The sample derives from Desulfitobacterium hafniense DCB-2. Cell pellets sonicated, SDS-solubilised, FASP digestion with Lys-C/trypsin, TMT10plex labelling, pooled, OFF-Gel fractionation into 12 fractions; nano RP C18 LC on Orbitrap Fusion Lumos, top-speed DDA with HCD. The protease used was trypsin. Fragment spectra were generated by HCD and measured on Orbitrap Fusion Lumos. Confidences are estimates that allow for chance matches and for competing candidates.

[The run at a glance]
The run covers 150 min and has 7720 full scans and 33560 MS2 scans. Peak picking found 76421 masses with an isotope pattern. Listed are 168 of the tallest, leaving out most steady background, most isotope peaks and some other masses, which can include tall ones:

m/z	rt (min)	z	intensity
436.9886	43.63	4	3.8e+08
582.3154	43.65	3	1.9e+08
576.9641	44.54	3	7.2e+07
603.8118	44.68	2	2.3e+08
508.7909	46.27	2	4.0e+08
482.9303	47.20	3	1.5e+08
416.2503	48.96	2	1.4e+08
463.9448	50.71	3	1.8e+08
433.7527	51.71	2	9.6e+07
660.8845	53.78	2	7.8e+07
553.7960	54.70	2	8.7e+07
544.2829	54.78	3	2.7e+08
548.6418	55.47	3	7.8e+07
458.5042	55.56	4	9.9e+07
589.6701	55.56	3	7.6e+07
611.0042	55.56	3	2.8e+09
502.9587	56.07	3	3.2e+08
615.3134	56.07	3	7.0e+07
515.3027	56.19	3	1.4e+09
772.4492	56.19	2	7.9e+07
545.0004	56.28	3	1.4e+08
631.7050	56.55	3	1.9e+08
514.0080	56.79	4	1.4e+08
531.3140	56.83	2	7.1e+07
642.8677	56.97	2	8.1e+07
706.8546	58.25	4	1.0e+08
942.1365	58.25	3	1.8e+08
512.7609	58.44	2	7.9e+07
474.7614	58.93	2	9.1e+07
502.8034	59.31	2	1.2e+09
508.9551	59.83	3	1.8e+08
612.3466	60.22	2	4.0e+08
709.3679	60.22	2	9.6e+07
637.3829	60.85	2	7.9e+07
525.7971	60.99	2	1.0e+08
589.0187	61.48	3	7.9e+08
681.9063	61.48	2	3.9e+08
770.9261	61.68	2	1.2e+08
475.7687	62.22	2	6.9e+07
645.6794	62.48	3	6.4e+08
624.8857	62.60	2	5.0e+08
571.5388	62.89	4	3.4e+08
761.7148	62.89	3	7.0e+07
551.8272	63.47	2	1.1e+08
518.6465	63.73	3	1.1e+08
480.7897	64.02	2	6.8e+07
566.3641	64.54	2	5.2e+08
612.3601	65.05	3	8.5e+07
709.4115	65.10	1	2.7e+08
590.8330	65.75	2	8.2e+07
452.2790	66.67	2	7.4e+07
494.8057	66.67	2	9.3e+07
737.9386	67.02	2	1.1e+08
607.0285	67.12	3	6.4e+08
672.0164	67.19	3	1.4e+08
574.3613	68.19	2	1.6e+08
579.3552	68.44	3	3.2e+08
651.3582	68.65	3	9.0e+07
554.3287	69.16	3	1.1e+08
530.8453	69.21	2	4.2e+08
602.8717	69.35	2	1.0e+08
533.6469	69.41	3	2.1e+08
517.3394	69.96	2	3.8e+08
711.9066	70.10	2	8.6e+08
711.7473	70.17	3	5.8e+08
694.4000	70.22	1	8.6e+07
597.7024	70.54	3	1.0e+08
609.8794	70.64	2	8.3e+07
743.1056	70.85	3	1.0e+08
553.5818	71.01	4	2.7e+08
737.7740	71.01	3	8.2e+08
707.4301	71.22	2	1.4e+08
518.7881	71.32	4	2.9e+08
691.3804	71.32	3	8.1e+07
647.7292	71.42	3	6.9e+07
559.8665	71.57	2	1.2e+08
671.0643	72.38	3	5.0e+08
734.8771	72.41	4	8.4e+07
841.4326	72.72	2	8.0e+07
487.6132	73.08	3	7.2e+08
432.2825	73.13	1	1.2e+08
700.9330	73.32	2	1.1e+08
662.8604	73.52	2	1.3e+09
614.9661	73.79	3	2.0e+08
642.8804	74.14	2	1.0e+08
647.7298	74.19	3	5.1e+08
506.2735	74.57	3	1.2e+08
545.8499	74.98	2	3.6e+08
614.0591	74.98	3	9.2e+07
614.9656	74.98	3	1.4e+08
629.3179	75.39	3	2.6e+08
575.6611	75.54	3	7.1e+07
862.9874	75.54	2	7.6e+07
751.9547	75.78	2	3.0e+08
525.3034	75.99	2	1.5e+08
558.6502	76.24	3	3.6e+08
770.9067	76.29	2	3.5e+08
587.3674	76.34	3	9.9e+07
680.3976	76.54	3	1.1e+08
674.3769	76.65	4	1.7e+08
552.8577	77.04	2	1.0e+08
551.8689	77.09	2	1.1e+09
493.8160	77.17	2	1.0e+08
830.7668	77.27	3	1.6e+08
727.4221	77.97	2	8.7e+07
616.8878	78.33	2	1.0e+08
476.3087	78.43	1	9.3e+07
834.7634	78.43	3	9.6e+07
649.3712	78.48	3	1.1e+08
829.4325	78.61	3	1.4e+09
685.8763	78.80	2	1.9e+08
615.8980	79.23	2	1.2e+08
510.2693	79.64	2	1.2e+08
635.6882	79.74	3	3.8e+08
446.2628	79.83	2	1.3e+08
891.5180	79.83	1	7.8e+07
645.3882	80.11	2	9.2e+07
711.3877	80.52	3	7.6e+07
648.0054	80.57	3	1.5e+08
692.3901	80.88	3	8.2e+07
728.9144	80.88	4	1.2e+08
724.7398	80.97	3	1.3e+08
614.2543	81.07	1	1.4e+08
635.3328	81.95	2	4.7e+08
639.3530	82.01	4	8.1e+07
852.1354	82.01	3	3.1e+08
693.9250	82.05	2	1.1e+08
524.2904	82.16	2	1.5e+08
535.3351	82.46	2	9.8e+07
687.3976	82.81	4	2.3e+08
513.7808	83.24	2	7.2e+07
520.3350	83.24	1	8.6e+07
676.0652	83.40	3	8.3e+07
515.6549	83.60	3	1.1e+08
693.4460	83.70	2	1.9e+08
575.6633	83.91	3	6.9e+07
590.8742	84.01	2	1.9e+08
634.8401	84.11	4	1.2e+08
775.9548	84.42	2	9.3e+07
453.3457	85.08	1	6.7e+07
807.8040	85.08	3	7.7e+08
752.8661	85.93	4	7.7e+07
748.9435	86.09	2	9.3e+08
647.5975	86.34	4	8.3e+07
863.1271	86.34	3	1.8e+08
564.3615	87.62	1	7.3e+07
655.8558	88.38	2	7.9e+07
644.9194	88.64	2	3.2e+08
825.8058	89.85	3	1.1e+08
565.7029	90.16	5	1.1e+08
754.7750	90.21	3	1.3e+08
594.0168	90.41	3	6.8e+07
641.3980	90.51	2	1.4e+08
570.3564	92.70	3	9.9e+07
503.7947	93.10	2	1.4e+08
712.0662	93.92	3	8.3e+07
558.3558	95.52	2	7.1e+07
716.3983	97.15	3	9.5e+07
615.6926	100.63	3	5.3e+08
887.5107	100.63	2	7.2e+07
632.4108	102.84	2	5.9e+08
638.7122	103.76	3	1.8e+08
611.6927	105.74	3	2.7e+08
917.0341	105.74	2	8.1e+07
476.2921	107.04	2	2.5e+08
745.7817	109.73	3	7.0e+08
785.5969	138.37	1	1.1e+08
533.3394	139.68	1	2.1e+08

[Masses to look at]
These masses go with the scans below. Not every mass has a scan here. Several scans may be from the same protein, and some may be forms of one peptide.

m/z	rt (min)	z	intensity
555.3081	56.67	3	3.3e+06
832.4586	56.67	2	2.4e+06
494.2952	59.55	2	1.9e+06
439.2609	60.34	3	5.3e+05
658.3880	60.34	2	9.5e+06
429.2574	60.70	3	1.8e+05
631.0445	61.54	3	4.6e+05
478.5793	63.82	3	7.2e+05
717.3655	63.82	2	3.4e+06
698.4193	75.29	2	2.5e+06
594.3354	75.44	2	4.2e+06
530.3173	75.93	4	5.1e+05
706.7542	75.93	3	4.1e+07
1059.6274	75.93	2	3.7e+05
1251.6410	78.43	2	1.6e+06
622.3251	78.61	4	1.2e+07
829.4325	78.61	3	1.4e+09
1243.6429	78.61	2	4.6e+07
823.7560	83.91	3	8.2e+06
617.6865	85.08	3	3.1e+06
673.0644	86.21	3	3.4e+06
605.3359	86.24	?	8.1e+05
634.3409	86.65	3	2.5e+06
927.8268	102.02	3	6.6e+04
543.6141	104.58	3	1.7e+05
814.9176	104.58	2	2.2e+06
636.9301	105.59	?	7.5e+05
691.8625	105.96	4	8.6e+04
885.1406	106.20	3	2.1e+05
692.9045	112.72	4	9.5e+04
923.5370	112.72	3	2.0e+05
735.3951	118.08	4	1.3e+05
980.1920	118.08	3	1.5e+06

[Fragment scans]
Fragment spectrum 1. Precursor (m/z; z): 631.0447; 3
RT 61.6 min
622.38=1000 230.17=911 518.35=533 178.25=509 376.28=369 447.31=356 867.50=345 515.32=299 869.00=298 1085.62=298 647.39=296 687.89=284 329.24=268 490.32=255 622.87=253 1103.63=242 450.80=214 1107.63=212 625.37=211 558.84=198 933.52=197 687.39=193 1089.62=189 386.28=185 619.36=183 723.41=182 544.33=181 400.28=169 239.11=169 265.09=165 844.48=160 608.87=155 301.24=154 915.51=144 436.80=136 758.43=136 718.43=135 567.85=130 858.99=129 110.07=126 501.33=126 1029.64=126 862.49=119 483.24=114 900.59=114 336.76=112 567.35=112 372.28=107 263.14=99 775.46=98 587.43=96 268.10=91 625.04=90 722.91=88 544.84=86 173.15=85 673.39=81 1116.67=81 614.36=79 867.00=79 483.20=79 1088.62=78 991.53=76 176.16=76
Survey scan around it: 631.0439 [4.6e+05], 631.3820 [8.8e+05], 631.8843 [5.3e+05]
Top hit: [TMT6plex]-K[TMT6plex]LAEQ[Deamidated]SQEAAK[TMT6plex]
Certainty: almost certain, 99%
Ion assignments: 230.17 (whole tag) | 376.28 (y1) | 386.28 (b3²⁺) | 447.31 (y2) | 450.80 (b4²⁺) | 501.33 (y3-NH3) | 515.32 (b5²⁺) | 518.35 (y3) | 558.84 (b6²⁺) | 587.43 (b1) | 614.36 (b7-NH3²⁺) | 622.87 (b7²⁺) | 625.04 (parent-H2O³⁺) | 625.37 (parent-NH3³⁺) | 647.39 (y4) | 687.39 (b8²⁺) | 687.89 (b8²⁺ M+1) | 722.91 (b9²⁺) | 758.43 (b10²⁺) | 775.46 (y5) | 844.48 (y6-H2O) | 862.49 (y6) | 900.59 (b4) | 991.53 (y7) | 1029.64 (b5) | 1116.67 (b6)

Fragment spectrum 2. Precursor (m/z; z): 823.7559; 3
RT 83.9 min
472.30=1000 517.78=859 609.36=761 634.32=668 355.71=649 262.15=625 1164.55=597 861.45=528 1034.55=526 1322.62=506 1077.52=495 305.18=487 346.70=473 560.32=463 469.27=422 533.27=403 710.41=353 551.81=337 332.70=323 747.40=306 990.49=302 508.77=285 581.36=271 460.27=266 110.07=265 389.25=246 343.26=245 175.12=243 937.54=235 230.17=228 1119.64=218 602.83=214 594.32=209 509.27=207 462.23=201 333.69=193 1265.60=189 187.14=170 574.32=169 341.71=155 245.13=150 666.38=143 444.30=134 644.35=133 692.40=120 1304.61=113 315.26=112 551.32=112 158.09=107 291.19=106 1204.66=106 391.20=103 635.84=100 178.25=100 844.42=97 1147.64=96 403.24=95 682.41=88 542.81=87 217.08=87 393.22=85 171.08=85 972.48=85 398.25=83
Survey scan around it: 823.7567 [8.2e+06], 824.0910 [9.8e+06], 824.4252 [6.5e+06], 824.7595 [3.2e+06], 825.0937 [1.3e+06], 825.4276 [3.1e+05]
Top hit: [TMT6plex]-LEHTINN[Ammonia-loss]LGTSSENLTAAESR
Certainty: more likely than not, 75%
Ion assignments: 110.07 (imm H) | 158.09 (y1-NH3) | 175.12 (y1) | 217.08 (internal SE) | 230.17 (whole tag) | 245.13 (y2-NH3) | 262.15 (y2) | 305.18 (b3²⁺) | 315.26 (a1) | 343.26 (b1) | 346.70 (b4-H2O²⁺) | 355.71 (b4²⁺) | 391.20 (y3) | 403.24 (b5-H2O²⁺) | 444.30 (a2) | 460.27 (b6-H2O²⁺) | 462.23 (y4) | 469.27 (b6²⁺) | 472.30 (b2) | 508.77 (b7-H2O²⁺) | 509.27 (b7-NH3²⁺) | 517.78 (b7²⁺) | 533.27 (y5) | 574.32 (b8²⁺) | 581.36 (a3) | 594.32 (b9-NH3²⁺) | 602.83 (b9²⁺) | 609.36 (b3) | 634.32 (y6) | 644.35 (b10-H2O²⁺) | 682.41 (a4) | 692.40 (b4-H2O) | 710.41 (b4) | 747.40 (y7) | 844.42 (y8-NH3) | 861.45 (y8) | 937.54 (b6) | 972.48 (y9-H2O) | 990.49 (y9) | 1034.55 (b7) | 1077.52 (y10) | 1119.64 (a8) | 1147.64 (b8) | 1164.55 (y11) | 1204.66 (b9) | 1265.60 (y12) | 1304.61 (y13-H2O) | 1322.62 (y13)

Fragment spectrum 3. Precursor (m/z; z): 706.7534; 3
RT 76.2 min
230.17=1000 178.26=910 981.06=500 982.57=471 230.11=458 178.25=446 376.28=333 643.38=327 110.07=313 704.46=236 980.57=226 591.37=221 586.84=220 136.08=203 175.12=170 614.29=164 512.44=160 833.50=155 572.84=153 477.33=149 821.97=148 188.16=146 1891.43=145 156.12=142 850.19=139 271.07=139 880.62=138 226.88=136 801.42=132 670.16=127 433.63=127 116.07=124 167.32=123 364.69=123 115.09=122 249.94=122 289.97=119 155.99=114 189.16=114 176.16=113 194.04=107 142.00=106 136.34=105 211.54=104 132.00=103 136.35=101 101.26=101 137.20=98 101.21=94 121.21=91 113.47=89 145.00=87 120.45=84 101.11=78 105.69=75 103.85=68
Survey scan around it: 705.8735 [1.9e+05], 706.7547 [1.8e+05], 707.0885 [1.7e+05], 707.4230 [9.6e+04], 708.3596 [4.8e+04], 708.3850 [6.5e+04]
Top hit: [TMT6plex]-AENAK[TMT6plex]AEIELNTK[TMT6plex]
Certainty: almost certain, 99%
Ion assignments: 230.17 (whole tag) | 376.28 (y1) | 477.33 (y2) | 586.84 (b7²⁺) | 591.37 (y3) | 643.38 (b8²⁺) | 704.46 (y4) | 833.50 (y5)

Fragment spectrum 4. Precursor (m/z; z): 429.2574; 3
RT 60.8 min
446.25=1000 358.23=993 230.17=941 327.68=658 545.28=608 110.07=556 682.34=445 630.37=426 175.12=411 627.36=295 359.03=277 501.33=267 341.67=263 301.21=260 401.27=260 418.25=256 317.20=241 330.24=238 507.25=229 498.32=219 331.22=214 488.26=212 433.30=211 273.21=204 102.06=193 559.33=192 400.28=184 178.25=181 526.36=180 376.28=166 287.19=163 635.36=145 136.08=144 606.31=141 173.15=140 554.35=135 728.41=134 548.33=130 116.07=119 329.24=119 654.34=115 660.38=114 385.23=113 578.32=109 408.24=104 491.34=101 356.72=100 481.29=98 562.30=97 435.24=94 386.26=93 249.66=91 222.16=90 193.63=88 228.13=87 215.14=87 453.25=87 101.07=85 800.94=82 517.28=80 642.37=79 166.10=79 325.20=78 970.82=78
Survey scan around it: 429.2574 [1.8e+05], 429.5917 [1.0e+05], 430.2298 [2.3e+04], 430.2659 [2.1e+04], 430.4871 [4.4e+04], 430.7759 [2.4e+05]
Top hit: [TMT6plex]-GAPVPSDGK[TMT6plex]
Certainty: almost certain, 99%
Ion assignments: 230.17 (whole tag) | 287.19 (b1) | 330.24 (a2) | 358.23 (b2) | 376.28 (y1) | 433.30 (y2) | 526.36 (a4) | 548.33 (y3) | 554.35 (b4) | 635.36 (y4)

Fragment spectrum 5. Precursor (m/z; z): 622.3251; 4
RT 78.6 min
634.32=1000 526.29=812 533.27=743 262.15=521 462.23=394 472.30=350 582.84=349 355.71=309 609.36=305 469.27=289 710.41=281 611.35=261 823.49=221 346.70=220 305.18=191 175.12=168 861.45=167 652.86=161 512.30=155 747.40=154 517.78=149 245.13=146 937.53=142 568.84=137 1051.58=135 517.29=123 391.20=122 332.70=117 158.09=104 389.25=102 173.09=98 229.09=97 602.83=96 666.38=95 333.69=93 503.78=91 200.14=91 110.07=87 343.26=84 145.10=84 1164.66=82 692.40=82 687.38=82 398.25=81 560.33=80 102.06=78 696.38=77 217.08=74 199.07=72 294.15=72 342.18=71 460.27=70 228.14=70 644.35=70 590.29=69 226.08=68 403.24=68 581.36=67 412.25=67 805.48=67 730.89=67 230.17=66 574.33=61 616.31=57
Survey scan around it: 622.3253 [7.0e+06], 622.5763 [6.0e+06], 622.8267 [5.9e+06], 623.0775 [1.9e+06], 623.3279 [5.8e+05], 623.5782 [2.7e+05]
Top hit: [TMT6plex]-LEHTINNLGTSSENLTAAESR
Certainty: almost certain, 99%
Ion assignments: 102.06 (imm E) | 110.07 (imm H) | 145.10 (internal TA-CO) | 158.09 (y1-NH3) | 173.09 (internal TA) | 175.12 (y1) | 199.07 (internal SE-H2O) | 200.14 (internal IN-CO) | 217.08 (internal SE) | 228.14 (internal IN) | 229.09 (internal NN) | 230.17 (whole tag) | 245.13 (y2-NH3) | 262.15 (y2) | 305.18 (b3²⁺) | 342.18 (internal INN) | 343.26 (b1) | 346.70 (b4-H2O²⁺) | 355.71 (b4²⁺) | 391.20 (y3) | 403.24 (b5-H2O²⁺) | 412.25 (b5²⁺) | 460.27 (b6-H2O²⁺) | 462.23 (y4) | 469.27 (b6²⁺) | 472.30 (b2) | 517.29 (b7-H2O²⁺) | 517.78 (b7-NH3²⁺) | 526.29 (b7²⁺) | 533.27 (y5) | 574.33 (b8-NH3²⁺) | 581.36 (a3) | 582.84 (b8²⁺) | 602.83 (b9-NH3²⁺) | 609.36 (b3) | 611.35 (b9²⁺) | 616.31 (y6-H2O) | 634.32 (y6) | 652.86 (b10-H2O²⁺) | 692.40 (b4-H2O) | 696.38 (b11-H2O²⁺) | 710.41 (b4) | 747.40 (y7) | 805.48 (b5-H2O) | 823.49 (b5) | 861.45 (y8) | 937.53 (b6) | 1051.58 (b7) | 1164.66 (b8)

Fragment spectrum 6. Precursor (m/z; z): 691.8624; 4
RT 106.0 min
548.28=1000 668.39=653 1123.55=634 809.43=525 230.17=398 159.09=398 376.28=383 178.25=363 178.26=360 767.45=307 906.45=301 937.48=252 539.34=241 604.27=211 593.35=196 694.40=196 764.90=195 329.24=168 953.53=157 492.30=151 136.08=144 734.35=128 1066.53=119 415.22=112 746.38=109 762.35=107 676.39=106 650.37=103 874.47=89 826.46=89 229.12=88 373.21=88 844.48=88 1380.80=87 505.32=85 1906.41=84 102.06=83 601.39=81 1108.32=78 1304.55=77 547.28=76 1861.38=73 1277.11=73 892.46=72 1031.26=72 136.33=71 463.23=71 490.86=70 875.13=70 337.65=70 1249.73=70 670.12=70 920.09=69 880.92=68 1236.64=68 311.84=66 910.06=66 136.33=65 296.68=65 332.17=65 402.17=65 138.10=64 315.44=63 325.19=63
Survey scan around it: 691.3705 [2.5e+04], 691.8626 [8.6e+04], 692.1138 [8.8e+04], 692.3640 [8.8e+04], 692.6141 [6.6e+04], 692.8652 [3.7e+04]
Top hit: unknown

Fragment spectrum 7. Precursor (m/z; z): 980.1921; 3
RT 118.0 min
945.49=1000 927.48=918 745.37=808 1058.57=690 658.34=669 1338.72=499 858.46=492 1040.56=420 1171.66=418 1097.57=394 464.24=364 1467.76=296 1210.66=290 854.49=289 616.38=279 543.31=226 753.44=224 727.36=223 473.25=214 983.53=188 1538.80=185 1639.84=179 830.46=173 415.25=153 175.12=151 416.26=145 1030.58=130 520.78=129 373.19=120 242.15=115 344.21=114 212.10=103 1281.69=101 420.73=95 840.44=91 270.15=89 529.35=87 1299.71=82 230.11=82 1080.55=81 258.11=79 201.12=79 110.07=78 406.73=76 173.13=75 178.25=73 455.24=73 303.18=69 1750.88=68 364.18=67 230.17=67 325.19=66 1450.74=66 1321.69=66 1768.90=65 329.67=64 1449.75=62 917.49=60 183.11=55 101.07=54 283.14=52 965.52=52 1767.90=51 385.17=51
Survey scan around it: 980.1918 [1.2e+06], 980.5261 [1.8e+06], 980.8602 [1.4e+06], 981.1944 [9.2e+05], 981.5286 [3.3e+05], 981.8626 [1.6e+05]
Top hit: [TMT6plex]-NAQDSISLIQTAEGALNETHSILQR
Certainty: almost certain, 99%
Ion assignments: 101.07 (imm Q) | 110.07 (imm H) | 173.13 (internal SI-CO) | 175.12 (y1) | 183.11 (internal SI-H2O) | 201.12 (internal SI) | 212.10 (internal QT-H2O) | 230.11 (internal QT) | 230.17 (whole tag) | 242.15 (internal IQ) | 258.11 (internal AEG) | 303.18 (y2) | 344.21 (b1) | 415.25 (b2) | 416.26 (y3) | 529.35 (y4) | 543.31 (b3) | 616.38 (y5) | 658.34 (b4) | 727.36 (b5-H2O) | 745.37 (b5) | 753.44 (y6) | 830.46 (a6) | 840.44 (b6-H2O) | 854.49 (y7) | 858.46 (b6) | 917.49 (a7) | 927.48 (b7-H2O) | 945.49 (b7) | 965.52 (y8-H2O) | 983.53 (y8) | 1030.58 (a8) | 1040.56 (b8-H2O) | 1058.57 (b8) | 1080.55 (y9-NH3) | 1097.57 (y9) | 1171.66 (b9) | 1210.66 (y10) | 1281.69 (y11) | 1299.71 (b10) | 1321.69 (y12-NH3) | 1338.72 (y12) | 1449.75 (y13-H2O) | 1450.74 (y13-NH3) | 1467.76 (y13) | 1538.80 (y14) | 1639.84 (y15) | 1750.88 (y16-NH3) | 1767.90 (y16) | 1768.90 (y16 M+1)

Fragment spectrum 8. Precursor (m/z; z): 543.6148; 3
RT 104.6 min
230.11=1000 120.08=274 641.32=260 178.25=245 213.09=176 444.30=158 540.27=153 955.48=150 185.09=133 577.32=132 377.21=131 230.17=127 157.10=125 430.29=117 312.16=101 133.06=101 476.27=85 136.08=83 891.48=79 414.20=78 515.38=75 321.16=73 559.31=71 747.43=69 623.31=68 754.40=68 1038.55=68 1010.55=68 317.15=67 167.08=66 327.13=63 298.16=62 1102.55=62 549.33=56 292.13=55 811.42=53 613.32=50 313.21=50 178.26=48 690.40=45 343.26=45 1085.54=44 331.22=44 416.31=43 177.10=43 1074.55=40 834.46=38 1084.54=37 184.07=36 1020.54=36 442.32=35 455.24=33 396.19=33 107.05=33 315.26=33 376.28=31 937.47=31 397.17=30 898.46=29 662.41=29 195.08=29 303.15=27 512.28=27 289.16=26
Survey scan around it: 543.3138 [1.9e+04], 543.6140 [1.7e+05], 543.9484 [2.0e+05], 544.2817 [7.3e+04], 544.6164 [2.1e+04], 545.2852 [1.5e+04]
Top hit: [TMT6plex]-M[Oxidation]YTLGSGFIPSPN
Certainty: almost certain, 99%
Ion assignments: 120.08 (imm F) | 133.06 (y1) | 136.08 (imm Y) | 157.10 (internal PS-CO) | 167.08 (internal PS-H2O) | 185.09 (internal PS) | 213.09 (y2-NH3) | 230.11 (y2) | 230.17 (whole tag) | 292.13 (internal SGF) | 317.15 (y3) | 377.21 (b1) | 396.19 (y4-H2O) | 397.17 (y4-NH3) | 414.20 (y4) | 476.27 (b2-CH4SO) | 512.28 (a2) | 540.27 (b2) | 577.32 (b3-CH4SO) | 613.32 (a3) | 623.31 (b3-H2O) | 641.32 (b3) | 690.40 (b4-CH4SO) | 747.43 (b5-CH4SO) | 754.40 (b4) | 811.42 (b5) | 834.46 (b6-CH4SO) | 891.48 (b7-CH4SO) | 898.46 (b6) | 937.47 (b7-H2O) | 955.48 (b7) | 1038.55 (b8-CH4SO) | 1074.55 (a8) | 1084.54 (b8-H2O) | 1085.54 (b8-H2O M+1) | 1102.55 (b8)

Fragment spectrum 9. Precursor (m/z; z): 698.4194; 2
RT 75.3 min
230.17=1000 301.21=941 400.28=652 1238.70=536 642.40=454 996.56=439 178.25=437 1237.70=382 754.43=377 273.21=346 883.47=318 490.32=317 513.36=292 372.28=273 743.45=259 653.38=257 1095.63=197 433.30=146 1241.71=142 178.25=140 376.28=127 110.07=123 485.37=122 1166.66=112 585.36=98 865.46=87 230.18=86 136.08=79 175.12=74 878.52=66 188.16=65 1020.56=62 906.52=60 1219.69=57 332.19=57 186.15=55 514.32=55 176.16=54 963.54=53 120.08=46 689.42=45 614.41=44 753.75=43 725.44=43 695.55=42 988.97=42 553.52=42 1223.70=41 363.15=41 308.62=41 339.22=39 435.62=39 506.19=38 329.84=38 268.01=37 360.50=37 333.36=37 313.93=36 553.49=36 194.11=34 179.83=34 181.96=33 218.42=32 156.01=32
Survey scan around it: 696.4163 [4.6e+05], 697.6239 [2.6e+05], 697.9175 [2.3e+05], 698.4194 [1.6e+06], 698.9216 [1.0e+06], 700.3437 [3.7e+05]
Top hit: [TMT6plex]-AVIETYGGK[TMT6plex]
Certainty: almost certain, 99%
Ion assignments: 136.08 (imm Y) | 230.17 (whole tag) | 273.21 (a1) | 301.21 (b1) | 372.28 (a2) | 376.28 (y1) | 400.28 (b2) | 433.30 (y2) | 485.37 (a3) | 490.32 (y3) | 513.36 (b3) | 614.41 (a4) | 642.40 (b4) | 653.38 (y4) | 689.42 (parent-H2O²⁺) | 725.44 (b5-H2O) | 743.45 (b5) | 754.43 (y5) | 865.46 (y6-H2O) | 878.52 (a6) | 883.47 (y6) | 906.52 (b6) | 963.54 (b7) | 996.56 (y7) | 1020.56 (b8) | 1095.63 (y8)

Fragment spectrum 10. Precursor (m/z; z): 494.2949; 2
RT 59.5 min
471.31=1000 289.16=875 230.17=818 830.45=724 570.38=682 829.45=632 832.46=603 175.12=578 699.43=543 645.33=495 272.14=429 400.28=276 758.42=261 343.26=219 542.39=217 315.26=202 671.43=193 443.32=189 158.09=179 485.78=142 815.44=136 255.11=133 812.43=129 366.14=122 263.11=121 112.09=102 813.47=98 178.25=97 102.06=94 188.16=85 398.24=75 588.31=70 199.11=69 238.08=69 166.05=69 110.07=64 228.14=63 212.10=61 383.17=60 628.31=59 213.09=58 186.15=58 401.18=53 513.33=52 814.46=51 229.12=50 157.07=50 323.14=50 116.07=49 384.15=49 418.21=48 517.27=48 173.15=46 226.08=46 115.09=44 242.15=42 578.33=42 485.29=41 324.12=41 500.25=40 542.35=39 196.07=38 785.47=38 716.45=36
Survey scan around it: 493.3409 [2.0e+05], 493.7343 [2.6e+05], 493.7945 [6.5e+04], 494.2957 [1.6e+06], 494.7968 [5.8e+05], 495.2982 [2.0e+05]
Top hit: [TMT6plex]-LGAVQ[Deamidated]NR
Certainty: almost certain, 99%
Ion assignments: 112.09 (imm R-NH3) | 158.09 (y1-NH3) | 175.12 (y1) | 228.14 (internal GAV) | 229.12 (internal VQ[Deamidated]) | 230.17 (whole tag) | 272.14 (y2-NH3) | 289.16 (y2) | 315.26 (a1) | 343.26 (b1) | 400.28 (b2) | 401.18 (y3-NH3) | 418.21 (y3) | 443.32 (a3) | 471.31 (b3) | 485.29 (parent-H2O²⁺) | 485.78 (parent-NH3²⁺) | 500.25 (y4-NH3) | 517.27 (y4) | 542.39 (a4) | 570.38 (b4) | 588.31 (y5) | 628.31 (y6-NH3) | 645.33 (y6) | 671.43 (a5) | 699.43 (b5) | 785.47 (a6) | 813.47 (b6)

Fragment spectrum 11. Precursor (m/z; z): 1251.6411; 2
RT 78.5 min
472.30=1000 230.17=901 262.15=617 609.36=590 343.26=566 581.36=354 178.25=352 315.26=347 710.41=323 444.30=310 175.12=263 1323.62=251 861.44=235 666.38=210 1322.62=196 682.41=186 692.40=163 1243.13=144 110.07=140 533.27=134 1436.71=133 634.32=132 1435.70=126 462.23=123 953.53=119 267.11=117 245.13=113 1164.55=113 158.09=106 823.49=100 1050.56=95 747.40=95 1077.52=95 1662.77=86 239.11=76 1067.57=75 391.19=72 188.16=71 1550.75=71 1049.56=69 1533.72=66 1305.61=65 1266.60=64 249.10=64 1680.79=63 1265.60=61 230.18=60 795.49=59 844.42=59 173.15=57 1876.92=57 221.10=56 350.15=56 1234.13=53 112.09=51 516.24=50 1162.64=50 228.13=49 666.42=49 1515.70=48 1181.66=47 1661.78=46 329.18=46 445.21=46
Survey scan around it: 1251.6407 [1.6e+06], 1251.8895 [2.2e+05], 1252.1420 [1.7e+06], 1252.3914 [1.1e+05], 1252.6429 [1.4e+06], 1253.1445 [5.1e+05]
Top hit: none found

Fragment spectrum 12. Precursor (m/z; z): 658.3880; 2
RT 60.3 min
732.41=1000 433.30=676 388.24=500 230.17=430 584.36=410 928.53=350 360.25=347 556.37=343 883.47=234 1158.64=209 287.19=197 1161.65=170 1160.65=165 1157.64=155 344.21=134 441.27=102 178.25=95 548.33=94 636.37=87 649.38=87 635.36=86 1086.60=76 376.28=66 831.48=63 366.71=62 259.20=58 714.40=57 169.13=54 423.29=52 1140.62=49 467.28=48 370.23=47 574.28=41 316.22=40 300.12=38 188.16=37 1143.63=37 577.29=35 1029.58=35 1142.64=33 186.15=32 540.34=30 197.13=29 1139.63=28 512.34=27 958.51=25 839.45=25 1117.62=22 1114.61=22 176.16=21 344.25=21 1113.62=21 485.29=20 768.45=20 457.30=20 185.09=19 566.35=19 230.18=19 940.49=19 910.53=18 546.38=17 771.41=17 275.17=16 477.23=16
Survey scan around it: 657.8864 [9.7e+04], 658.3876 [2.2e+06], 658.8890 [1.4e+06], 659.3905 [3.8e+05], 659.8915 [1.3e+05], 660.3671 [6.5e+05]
Top hit: [TMT6plex]-GTPVPSDGK[TMT6plex]
Certainty: almost certain, 99%
Ion assignments: 169.13 (internal PV-CO) | 185.09 (internal PS) | 197.13 (internal PV) | 230.17 (whole tag) | 259.20 (a1) | 287.19 (b1) | 300.12 (internal PSD) | 360.25 (a2) | 366.71 (y5²⁺) | 370.23 (b2-H2O) | 376.28 (y1) | 388.24 (b2) | 433.30 (y2) | 457.30 (a3) | 467.28 (b3-H2O) | 485.29 (b3) | 548.33 (y3) | 556.37 (a4) | 566.35 (b4-H2O) | 584.36 (b4) | 635.36 (y4) | 649.38 (parent-H2O²⁺) | 714.40 (y5-H2O) | 732.41 (y5) | 768.45 (b6) | 831.48 (y6) | 883.47 (b7) | 910.53 (y7-H2O) | 928.53 (y7) | 940.49 (b8) | 1029.58 (y8)

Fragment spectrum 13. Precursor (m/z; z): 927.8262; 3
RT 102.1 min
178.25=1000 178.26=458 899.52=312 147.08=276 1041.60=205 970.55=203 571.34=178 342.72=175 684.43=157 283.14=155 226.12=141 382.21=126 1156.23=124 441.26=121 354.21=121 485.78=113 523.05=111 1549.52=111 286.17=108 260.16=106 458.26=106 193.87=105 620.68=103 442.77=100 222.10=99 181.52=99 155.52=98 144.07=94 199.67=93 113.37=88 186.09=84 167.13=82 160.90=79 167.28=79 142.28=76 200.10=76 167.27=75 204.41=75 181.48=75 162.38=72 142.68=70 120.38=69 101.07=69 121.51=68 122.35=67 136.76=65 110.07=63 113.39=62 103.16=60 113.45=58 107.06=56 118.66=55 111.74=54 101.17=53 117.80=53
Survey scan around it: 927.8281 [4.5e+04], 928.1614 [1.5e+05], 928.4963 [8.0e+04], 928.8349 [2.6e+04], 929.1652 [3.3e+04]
Top hit: [TMT6plex]-NNILSQAAQAM[Oxidation]LAQANQQPQGVLQ
Certainty: more likely than not, 80%
Other possibilities: [TMT6plex]-NNILSQAAQAMLAQANQQP[Oxidation]QGVLQ [less likely, 10%]
These differ only in where the modification sits.
Ion assignments for the leading candidate: 101.07 (imm Q) | 147.08 (y1) | 260.16 (y2) | 283.14 (internal PQG) | 382.21 (internal PQGV) | 458.26 (b2) | 571.34 (b3) | 684.43 (b4) | 899.52 (b6) | 970.55 (b7) | 1041.60 (b8)

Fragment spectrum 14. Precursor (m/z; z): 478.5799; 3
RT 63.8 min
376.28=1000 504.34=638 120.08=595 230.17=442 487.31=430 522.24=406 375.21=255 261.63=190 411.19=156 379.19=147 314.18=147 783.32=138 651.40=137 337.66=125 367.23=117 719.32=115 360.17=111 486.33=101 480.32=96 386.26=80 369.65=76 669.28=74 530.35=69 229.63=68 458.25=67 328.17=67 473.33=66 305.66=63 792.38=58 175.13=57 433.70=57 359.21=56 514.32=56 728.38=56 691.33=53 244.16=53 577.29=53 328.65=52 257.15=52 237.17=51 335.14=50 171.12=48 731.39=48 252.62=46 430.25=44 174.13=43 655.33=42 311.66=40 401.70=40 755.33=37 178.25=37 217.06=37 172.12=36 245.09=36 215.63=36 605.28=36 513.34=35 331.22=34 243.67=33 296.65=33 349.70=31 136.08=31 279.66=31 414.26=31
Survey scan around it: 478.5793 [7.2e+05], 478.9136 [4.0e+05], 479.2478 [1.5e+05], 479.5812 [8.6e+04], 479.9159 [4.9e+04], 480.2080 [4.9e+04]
Top hit: [TMT6plex]-EM[Dioxidation]M[Oxidation]NFQK[TMT6plex]
Certainty: highly likely, 90%
Ion assignments: 120.08 (imm F) | 230.17 (whole tag) | 244.16 (y2-NH3²⁺) | 331.22 (a1) | 359.21 (b1) | 376.28 (y1) | 486.33 (y2-H2O) | 487.31 (y2-NH3) | 504.34 (y2) | 522.24 (b2) | 605.28 (b3-CH4SO) | 651.40 (y3) | 669.28 (b3) | 719.32 (b4-CH4SO) | 755.33 (a4) | 783.32 (b4)

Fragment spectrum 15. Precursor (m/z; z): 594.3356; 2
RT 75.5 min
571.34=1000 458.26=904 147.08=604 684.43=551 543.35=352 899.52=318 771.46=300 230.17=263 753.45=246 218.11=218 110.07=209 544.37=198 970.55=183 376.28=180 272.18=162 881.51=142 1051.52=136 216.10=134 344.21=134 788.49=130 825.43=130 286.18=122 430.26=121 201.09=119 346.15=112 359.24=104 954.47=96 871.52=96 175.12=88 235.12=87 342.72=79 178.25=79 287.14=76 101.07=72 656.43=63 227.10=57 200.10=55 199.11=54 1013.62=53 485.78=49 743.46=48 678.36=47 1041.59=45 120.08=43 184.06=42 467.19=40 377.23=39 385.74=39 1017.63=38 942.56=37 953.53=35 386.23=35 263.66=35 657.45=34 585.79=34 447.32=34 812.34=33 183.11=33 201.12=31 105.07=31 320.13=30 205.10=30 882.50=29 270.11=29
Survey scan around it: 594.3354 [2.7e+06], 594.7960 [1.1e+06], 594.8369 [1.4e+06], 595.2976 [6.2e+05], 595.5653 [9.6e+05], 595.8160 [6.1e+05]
Top hit: [TMT6plex]-NNILSQAAQ
Certainty: almost certain, 99%
Ion assignments: 101.07 (imm Q) | 147.08 (y1) | 183.11 (internal LS-H2O) | 200.10 (y2-H2O) | 201.09 (y2-NH3) | 201.12 (internal LS) | 216.10 (internal SQ) | 218.11 (y2) | 230.17 (whole tag) | 287.14 (internal SQA) | 344.21 (b1) | 430.26 (a2) | 458.26 (b2) | 543.35 (a3) | 571.34 (b3) | 656.43 (a4) | 684.43 (b4) | 743.46 (a5) | 753.45 (b5-H2O) | 771.46 (b5) | 871.52 (a6) | 881.51 (b6-H2O) | 882.50 (b6-NH3) | 899.52 (b6) | 942.56 (a7) | 953.53 (b7-NH3) | 970.55 (b7) | 1041.59 (b8)

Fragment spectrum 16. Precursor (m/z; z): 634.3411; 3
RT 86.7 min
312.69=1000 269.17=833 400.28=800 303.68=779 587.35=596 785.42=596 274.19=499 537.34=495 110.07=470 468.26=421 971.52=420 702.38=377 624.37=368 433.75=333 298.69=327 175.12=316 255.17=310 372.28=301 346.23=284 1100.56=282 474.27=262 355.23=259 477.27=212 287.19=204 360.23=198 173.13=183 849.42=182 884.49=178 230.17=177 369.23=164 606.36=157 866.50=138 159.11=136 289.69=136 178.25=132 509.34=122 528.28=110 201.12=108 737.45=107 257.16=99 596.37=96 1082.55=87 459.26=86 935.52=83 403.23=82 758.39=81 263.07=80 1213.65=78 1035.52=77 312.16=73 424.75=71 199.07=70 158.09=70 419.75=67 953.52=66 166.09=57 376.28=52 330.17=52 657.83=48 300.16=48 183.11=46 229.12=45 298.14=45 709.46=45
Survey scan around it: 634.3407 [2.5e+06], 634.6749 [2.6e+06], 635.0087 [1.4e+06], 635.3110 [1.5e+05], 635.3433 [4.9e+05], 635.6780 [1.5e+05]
Top hit: [TMT6plex]-GIHSLESVM[Oxidation]DLAEVR
Certainty: almost certain, 99%
Ion assignments: 110.07 (imm H) | 158.09 (y1-NH3) | 173.13 (internal SL-CO) | 175.12 (y1) | 183.11 (internal SL-H2O) | 201.12 (internal SL) | 229.12 (internal DL) | 230.17 (whole tag) | 257.16 (y2-NH3) | 263.07 (internal M[Oxidation]D) | 269.17 (b3²⁺) | 274.19 (y2) | 287.19 (b1) | 300.16 (internal DLA) | 303.68 (b4-H2O²⁺) | 312.16 (internal SLE-H2O) | 312.69 (b4²⁺) | 330.17 (internal SLE) | 360.23 (b5-H2O²⁺) | 369.23 (b5²⁺) | 372.28 (a2) | 400.28 (b2) | 403.23 (y3) | 424.75 (b6-H2O²⁺) | 433.75 (b6²⁺) | 468.26 (b7-H2O²⁺) | 474.27 (y4) | 477.27 (b7²⁺) | 509.34 (a3) | 537.34 (b3) | 587.35 (y5) | 596.37 (a4) | 606.36 (b4-H2O) | 624.37 (b4) | 657.83 (b10²⁺) | 702.38 (y6) | 709.46 (a5) | 737.45 (b5) | 785.42 (y7-CH4SO) | 849.42 (y7) | 866.50 (b6) | 884.49 (y8-CH4SO) | 935.52 (b7-H2O) | 953.52 (b7) | 971.52 (y9-CH4SO) | 1035.52 (y9) | 1100.56 (y10-CH4SO) | 1213.65 (y11-CH4SO)

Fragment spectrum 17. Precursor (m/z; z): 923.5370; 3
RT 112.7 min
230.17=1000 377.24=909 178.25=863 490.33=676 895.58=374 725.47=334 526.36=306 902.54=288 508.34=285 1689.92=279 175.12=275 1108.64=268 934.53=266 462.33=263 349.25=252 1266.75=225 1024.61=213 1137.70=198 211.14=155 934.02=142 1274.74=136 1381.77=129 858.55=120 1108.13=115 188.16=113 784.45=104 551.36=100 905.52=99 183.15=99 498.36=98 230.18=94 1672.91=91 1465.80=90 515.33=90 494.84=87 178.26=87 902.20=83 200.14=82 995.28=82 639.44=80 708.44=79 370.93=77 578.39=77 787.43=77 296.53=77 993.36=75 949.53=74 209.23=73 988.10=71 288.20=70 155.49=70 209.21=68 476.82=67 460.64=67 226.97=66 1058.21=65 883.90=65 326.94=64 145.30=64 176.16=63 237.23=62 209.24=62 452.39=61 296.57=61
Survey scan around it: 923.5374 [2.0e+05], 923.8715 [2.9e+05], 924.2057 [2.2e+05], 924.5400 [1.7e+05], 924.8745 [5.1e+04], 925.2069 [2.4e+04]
Top hit: [TMT6plex]-FIPAK[TMT6plex]PQM[Oxidation]DEIEGIPLINIR
Certainty: almost certain, 99%
Ion assignments: 175.12 (y1) | 230.17 (whole tag) | 288.20 (y2) | 349.25 (a1) | 377.24 (b1) | 462.33 (a2) | 490.33 (b2) | 508.34 (b5²⁺) | 515.33 (y4) | 526.36 (internal PAK[TMT6plex]) | 551.36 (internal PLINI) | 639.44 (internal IPAK[TMT6plex]) | 708.44 (y6-NH3) | 725.47 (y6) | 895.58 (y8) | 902.20 (parent-CH4SO³⁺) | 1024.61 (y9) | 1137.70 (y10) | 1266.75 (y11) | 1381.77 (y12) | 1689.92 (y15-CH4SO)

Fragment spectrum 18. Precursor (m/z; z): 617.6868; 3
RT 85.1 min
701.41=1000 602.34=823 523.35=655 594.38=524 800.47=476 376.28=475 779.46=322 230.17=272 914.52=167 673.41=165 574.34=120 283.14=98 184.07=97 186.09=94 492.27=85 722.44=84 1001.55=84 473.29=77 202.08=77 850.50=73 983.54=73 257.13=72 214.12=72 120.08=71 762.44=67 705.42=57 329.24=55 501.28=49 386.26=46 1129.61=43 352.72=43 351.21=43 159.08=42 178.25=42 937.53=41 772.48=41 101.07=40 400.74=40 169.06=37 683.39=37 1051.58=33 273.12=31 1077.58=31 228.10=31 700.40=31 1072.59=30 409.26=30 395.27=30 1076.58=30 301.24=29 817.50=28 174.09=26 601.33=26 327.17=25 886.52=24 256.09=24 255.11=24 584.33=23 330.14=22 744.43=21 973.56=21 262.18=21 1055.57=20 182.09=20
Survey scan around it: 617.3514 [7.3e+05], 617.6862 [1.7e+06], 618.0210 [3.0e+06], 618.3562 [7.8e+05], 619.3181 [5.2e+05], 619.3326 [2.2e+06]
Top hit: [TMT6plex]-VGSEVVNSAGQAFK[TMT6plex]
Certainty: almost certain, 99%
Ion assignments: 101.07 (imm Q) | 120.08 (imm F) | 159.08 (internal SA) | 174.09 (internal NS-CO) | 184.07 (internal NS-H2O) | 186.09 (internal GQ) | 202.08 (internal NS) | 214.12 (internal VN) | 230.17 (whole tag) | 255.11 (internal NSA-H2O) | 257.13 (internal AGQ) | 262.18 (y2²⁺) | 273.12 (internal NSA) | 301.24 (a1) | 329.24 (b1) | 330.14 (internal NSAG) | 376.28 (y1) | 386.26 (b2) | 473.29 (b3) | 523.35 (y2) | 574.34 (a4) | 584.33 (b4-H2O) | 594.38 (y3) | 602.34 (b4) | 673.41 (a5) | 683.39 (b5-H2O) | 701.41 (b5) | 705.42 (y4-NH3) | 722.44 (y4) | 762.44 (y5-NH3) | 772.48 (a6) | 779.46 (y5) | 800.47 (b6) | 850.50 (y6) | 886.52 (a7) | 914.52 (b7) | 937.53 (y7) | 973.56 (a8) | 983.54 (b8-H2O) | 1001.55 (b8) | 1051.58 (y8) | 1072.59 (b9) | 1129.61 (b10)

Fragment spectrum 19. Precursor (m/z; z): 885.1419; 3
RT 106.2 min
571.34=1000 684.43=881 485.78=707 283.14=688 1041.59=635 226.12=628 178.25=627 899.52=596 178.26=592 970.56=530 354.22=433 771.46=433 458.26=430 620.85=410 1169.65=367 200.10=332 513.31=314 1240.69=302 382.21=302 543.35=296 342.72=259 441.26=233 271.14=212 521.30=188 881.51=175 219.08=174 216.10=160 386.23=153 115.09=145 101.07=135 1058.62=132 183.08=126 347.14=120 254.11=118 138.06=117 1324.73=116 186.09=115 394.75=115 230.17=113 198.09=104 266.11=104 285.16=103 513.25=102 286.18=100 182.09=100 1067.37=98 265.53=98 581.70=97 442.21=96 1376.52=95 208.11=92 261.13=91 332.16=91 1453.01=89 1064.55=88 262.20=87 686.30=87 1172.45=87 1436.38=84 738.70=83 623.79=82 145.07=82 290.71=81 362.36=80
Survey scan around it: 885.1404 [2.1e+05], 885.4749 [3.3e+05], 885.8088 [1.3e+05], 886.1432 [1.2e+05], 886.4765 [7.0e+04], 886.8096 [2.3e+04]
Against scan 15, this peptide measures about 1465.75 Da heavier. Recurring here: scan 15's b2, b3, b4, b5, b6, b7 and b8.
Top hit: [TMT6plex]-NNILSQAAQAM[Oxidation]LAQANQQPQGVL
Certainty: highly likely, 90%
Ion assignments: 101.07 (imm Q) | 230.17 (whole tag) | 271.14 (internal QAA) | 283.14 (internal PQG) | 285.16 (internal QGV) | 332.16 (internal AM[Oxidation]L) | 347.14 (internal QAM[Oxidation]) | 382.21 (internal PQGV) | 442.21 (internal QANQ) | 458.26 (b2) | 513.31 (y5) | 543.35 (a3) | 571.34 (b3) | 684.43 (b4) | 771.46 (b5) | 881.51 (b6-H2O) | 899.52 (b6) | 970.56 (b7) | 1041.59 (b8) | 1169.65 (b9) | 1240.69 (b10)

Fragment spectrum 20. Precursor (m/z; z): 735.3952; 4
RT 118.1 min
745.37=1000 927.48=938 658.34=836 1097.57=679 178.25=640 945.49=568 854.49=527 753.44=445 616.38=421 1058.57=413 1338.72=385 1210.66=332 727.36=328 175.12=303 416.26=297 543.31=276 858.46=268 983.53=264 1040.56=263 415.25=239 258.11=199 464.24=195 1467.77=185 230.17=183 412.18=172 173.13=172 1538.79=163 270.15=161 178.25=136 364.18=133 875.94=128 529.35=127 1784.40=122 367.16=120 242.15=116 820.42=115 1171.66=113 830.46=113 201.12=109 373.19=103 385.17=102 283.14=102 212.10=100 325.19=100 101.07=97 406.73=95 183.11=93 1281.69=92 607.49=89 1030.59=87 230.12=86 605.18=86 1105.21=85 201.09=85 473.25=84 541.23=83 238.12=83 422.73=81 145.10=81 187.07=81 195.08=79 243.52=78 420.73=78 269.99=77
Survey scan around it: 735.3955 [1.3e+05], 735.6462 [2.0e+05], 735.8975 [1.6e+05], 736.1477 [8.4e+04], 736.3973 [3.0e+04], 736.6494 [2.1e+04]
The same neutral mass as scan 7, at another charge and at about the same time. Shared peaks include scan 7's y7, y8, y9, y10, y11, y12, y13 and y14.
Top hit: [TMT6plex]-NAQDSISLIQTAEGALNETHSILQR
Certainty: almost certain, 99%
Ion assignments: 101.07 (imm Q) | 173.13 (internal SI-CO) | 175.12 (y1) | 183.11 (internal SI-H2O) | 187.07 (internal EG) | 201.09 (internal AE) | 201.12 (internal SI) | 212.10 (internal QT-H2O) | 230.12 (internal QT) | 230.17 (whole tag) | 242.15 (internal IQ) | 258.11 (internal AEG) | 415.25 (b2) | 416.26 (y3) | 529.35 (y4) | 543.31 (b3) | 616.38 (y5) | 658.34 (b4) | 727.36 (b5-H2O) | 745.37 (b5) | 753.44 (y6) | 820.42 (y15²⁺) | 830.46 (a6) | 854.49 (y7) | 858.46 (b6) | 875.94 (y16-NH3²⁺) | 927.48 (b7-H2O) | 945.49 (b7) | 983.53 (y8) | 1040.56 (b8-H2O) | 1058.57 (b8) | 1097.57 (y9) | 1171.66 (b9) | 1210.66 (y10) | 1281.69 (y11) | 1338.72 (y12) | 1467.77 (y13) | 1538.79 (y14)

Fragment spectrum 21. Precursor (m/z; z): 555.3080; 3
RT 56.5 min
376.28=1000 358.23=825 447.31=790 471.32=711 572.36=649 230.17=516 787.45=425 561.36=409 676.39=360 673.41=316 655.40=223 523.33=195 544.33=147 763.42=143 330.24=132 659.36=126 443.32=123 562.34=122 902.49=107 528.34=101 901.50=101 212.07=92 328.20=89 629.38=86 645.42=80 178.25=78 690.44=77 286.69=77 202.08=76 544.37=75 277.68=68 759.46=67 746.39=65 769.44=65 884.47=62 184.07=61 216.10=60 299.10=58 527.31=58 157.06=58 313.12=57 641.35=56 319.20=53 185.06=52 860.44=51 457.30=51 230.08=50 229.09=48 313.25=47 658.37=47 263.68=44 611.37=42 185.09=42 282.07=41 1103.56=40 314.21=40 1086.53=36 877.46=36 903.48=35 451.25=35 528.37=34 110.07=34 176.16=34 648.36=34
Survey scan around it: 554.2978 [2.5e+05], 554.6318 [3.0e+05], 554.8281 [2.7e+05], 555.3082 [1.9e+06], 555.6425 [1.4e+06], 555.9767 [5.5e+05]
Top hit: [TMT6plex]-QLTTNNSN[Deamidated]NAK[TMT6plex]
Certainty: highly likely, 95%
Other possibilities: [TMT6plex]-QLTTNNSNN[Deamidated]AK[TMT6plex] [less likely, 5%]
These differ only in where the modification sits.
Ion assignments for the leading candidate: 184.07 (internal NS-H2O) | 202.08 (internal NS) | 216.10 (internal TN) | 229.09 (internal NN) | 230.08 (internal N[Deamidated]N) | 230.17 (whole tag) | 330.24 (a1) | 358.23 (b1) | 376.28 (y1) | 443.32 (a2) | 447.31 (y2) | 471.32 (b2) | 544.33 (y3-NH3) | 544.37 (a3) | 561.36 (y3) | 572.36 (b3) | 645.42 (a4) | 655.40 (b4-H2O) | 658.37 (y4-H2O) | 659.36 (y4-NH3) | 673.41 (b4) | 676.39 (y4) | 746.39 (y5-NH3) | 759.46 (a5) | 763.42 (y5) | 769.44 (b5-H2O) | 787.45 (b5) | 860.44 (y6-NH3) | 877.46 (y6) | 884.47 (b6-NH3) | 901.50 (b6) | 902.49 (b6 M+1) | 1086.53 (b8-NH3) | 1103.56 (b8)

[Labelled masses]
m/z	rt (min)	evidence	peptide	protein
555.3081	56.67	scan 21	[TMT6plex]-QLTTNNSN[Deamidated]NAK[TMT6plex] (site uncertain)	Flagellin (B8FTV4)
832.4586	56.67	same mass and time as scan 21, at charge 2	[TMT6plex]-QLTTNNSN[Deamidated]NAK[TMT6plex] (site uncertain)	Flagellin (B8FTV4)
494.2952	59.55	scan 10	[TMT6plex]-LGAVQ[Deamidated]NR	Flagellin (B8FTV4)
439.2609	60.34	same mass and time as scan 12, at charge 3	[TMT6plex]-GTPVPSDGK[TMT6plex]	Uncharacterized protein (B8FZZ7)
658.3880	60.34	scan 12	[TMT6plex]-GTPVPSDGK[TMT6plex]	Uncharacterized protein (B8FZZ7)
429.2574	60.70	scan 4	[TMT6plex]-GAPVPSDGK[TMT6plex]	Uncharacterized protein (B8FZZ7)
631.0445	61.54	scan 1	[TMT6plex]-K[TMT6plex]LAEQ[Deamidated]SQEAAK[TMT6plex]	Methyl-accepting chemotaxis sensory transducer (B8G2B1)
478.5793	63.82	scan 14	[TMT6plex]-EM[Dioxidation]M[Oxidation]NFQK[TMT6plex]	Flagellin (B8FTV4)
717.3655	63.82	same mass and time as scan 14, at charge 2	[TMT6plex]-EM[Dioxidation]M[Oxidation]NFQK[TMT6plex]	Flagellin (B8FTV4)
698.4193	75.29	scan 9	[TMT6plex]-AVIETYGGK[TMT6plex]	tryptophan synthase (B8FX38)
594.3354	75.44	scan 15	[TMT6plex]-NNILSQAAQ	Flagellin (B8FTV4)
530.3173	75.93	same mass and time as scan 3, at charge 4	[TMT6plex]-AENAK[TMT6plex]AEIELNTK[TMT6plex]	Flagellin (B8FTV4)
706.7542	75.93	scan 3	[TMT6plex]-AENAK[TMT6plex]AEIELNTK[TMT6plex]	Flagellin (B8FTV4)
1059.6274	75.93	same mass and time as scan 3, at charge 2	[TMT6plex]-AENAK[TMT6plex]AEIELNTK[TMT6plex]	Flagellin (B8FTV4)
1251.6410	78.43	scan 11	unassigned	-
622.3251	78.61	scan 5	[TMT6plex]-LEHTINNLGTSSENLTAAESR	Flagellin (B8FTV4)
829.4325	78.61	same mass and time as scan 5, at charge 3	[TMT6plex]-LEHTINNLGTSSENLTAAESR	Flagellin (B8FTV4)
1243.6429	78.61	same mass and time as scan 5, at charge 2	[TMT6plex]-LEHTINNLGTSSENLTAAESR	Flagellin (B8FTV4)
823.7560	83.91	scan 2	[TMT6plex]-LEHTINN[Ammonia-loss]LGTSSENLTAAESR (uncertain)	Flagellin (B8FTV4), if the peptide is right
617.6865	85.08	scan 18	[TMT6plex]-VGSEVVNSAGQAFK[TMT6plex]	Methyl-accepting chemotaxis sensory transducer (B8G2B1)
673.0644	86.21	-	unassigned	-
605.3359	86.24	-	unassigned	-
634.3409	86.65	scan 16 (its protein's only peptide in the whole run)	[TMT6plex]-GIHSLESVM[Oxidation]DLAEVR	Uroporphyrinogen-III decarboxylase-like protein (B8FZX4) (rests on one peptide)
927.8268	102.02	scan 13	[TMT6plex]-NNILSQAAQAM[Oxidation]LAQANQQPQGVLQ (site uncertain)	Flagellin (B8FTV4)
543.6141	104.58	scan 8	[TMT6plex]-M[Oxidation]YTLGSGFIPSPN	tryptophan synthase (B8FX38)
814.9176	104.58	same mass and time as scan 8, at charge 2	[TMT6plex]-M[Oxidation]YTLGSGFIPSPN	tryptophan synthase (B8FX38)
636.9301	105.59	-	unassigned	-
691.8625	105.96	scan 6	unassigned	-
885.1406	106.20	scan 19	[TMT6plex]-NNILSQAAQAM[Oxidation]LAQANQQPQGVL	Flagellin (B8FTV4)
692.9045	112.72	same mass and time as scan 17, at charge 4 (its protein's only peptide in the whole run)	[TMT6plex]-FIPAK[TMT6plex]PQM[Oxidation]DEIEGIPLINIR	Undecaprenyl-phosphate glucose phosphotransferase (B8FWH9) (rests on one peptide)
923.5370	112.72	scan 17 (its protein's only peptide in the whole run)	[TMT6plex]-FIPAK[TMT6plex]PQM[Oxidation]DEIEGIPLINIR	Undecaprenyl-phosphate glucose phosphotransferase (B8FWH9) (rests on one peptide)
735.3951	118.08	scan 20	[TMT6plex]-NAQDSISLIQTAEGALNETHSILQR	Flagellin (B8FTV4)
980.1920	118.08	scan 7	[TMT6plex]-NAQDSISLIQTAEGALNETHSILQR	Flagellin (B8FTV4)

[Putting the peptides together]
- Scans 1 and 18: 2 peptides of Methyl-accepting chemotaxis sensory transducer (Dhaf_1373, B8G2B1). These scans cover residues 431-441 and 470-483 of its 571 residues.
- Scans 3, 5, 7, 10, 13, 14, 15, 19, 20 and 21: 9 peptides of Flagellin (Dhaf_4189, B8FTV4). These scans cover residues 15-25, 65-89, 146-158, 316-343 and 352-382 of its 385 residues. Scan 2 may belong here too.
- Scans 4 and 12: 2 peptides of Uncharacterized protein (Dhaf_3035, B8FZZ7). These scans cover residues 139-147 and 157-165 of its 676 residues.
- Scans 8 and 9: 2 peptides of tryptophan synthase (Dhaf_0861, B8FX38). These scans cover residues 175-183 and 324-336 of its 455 residues.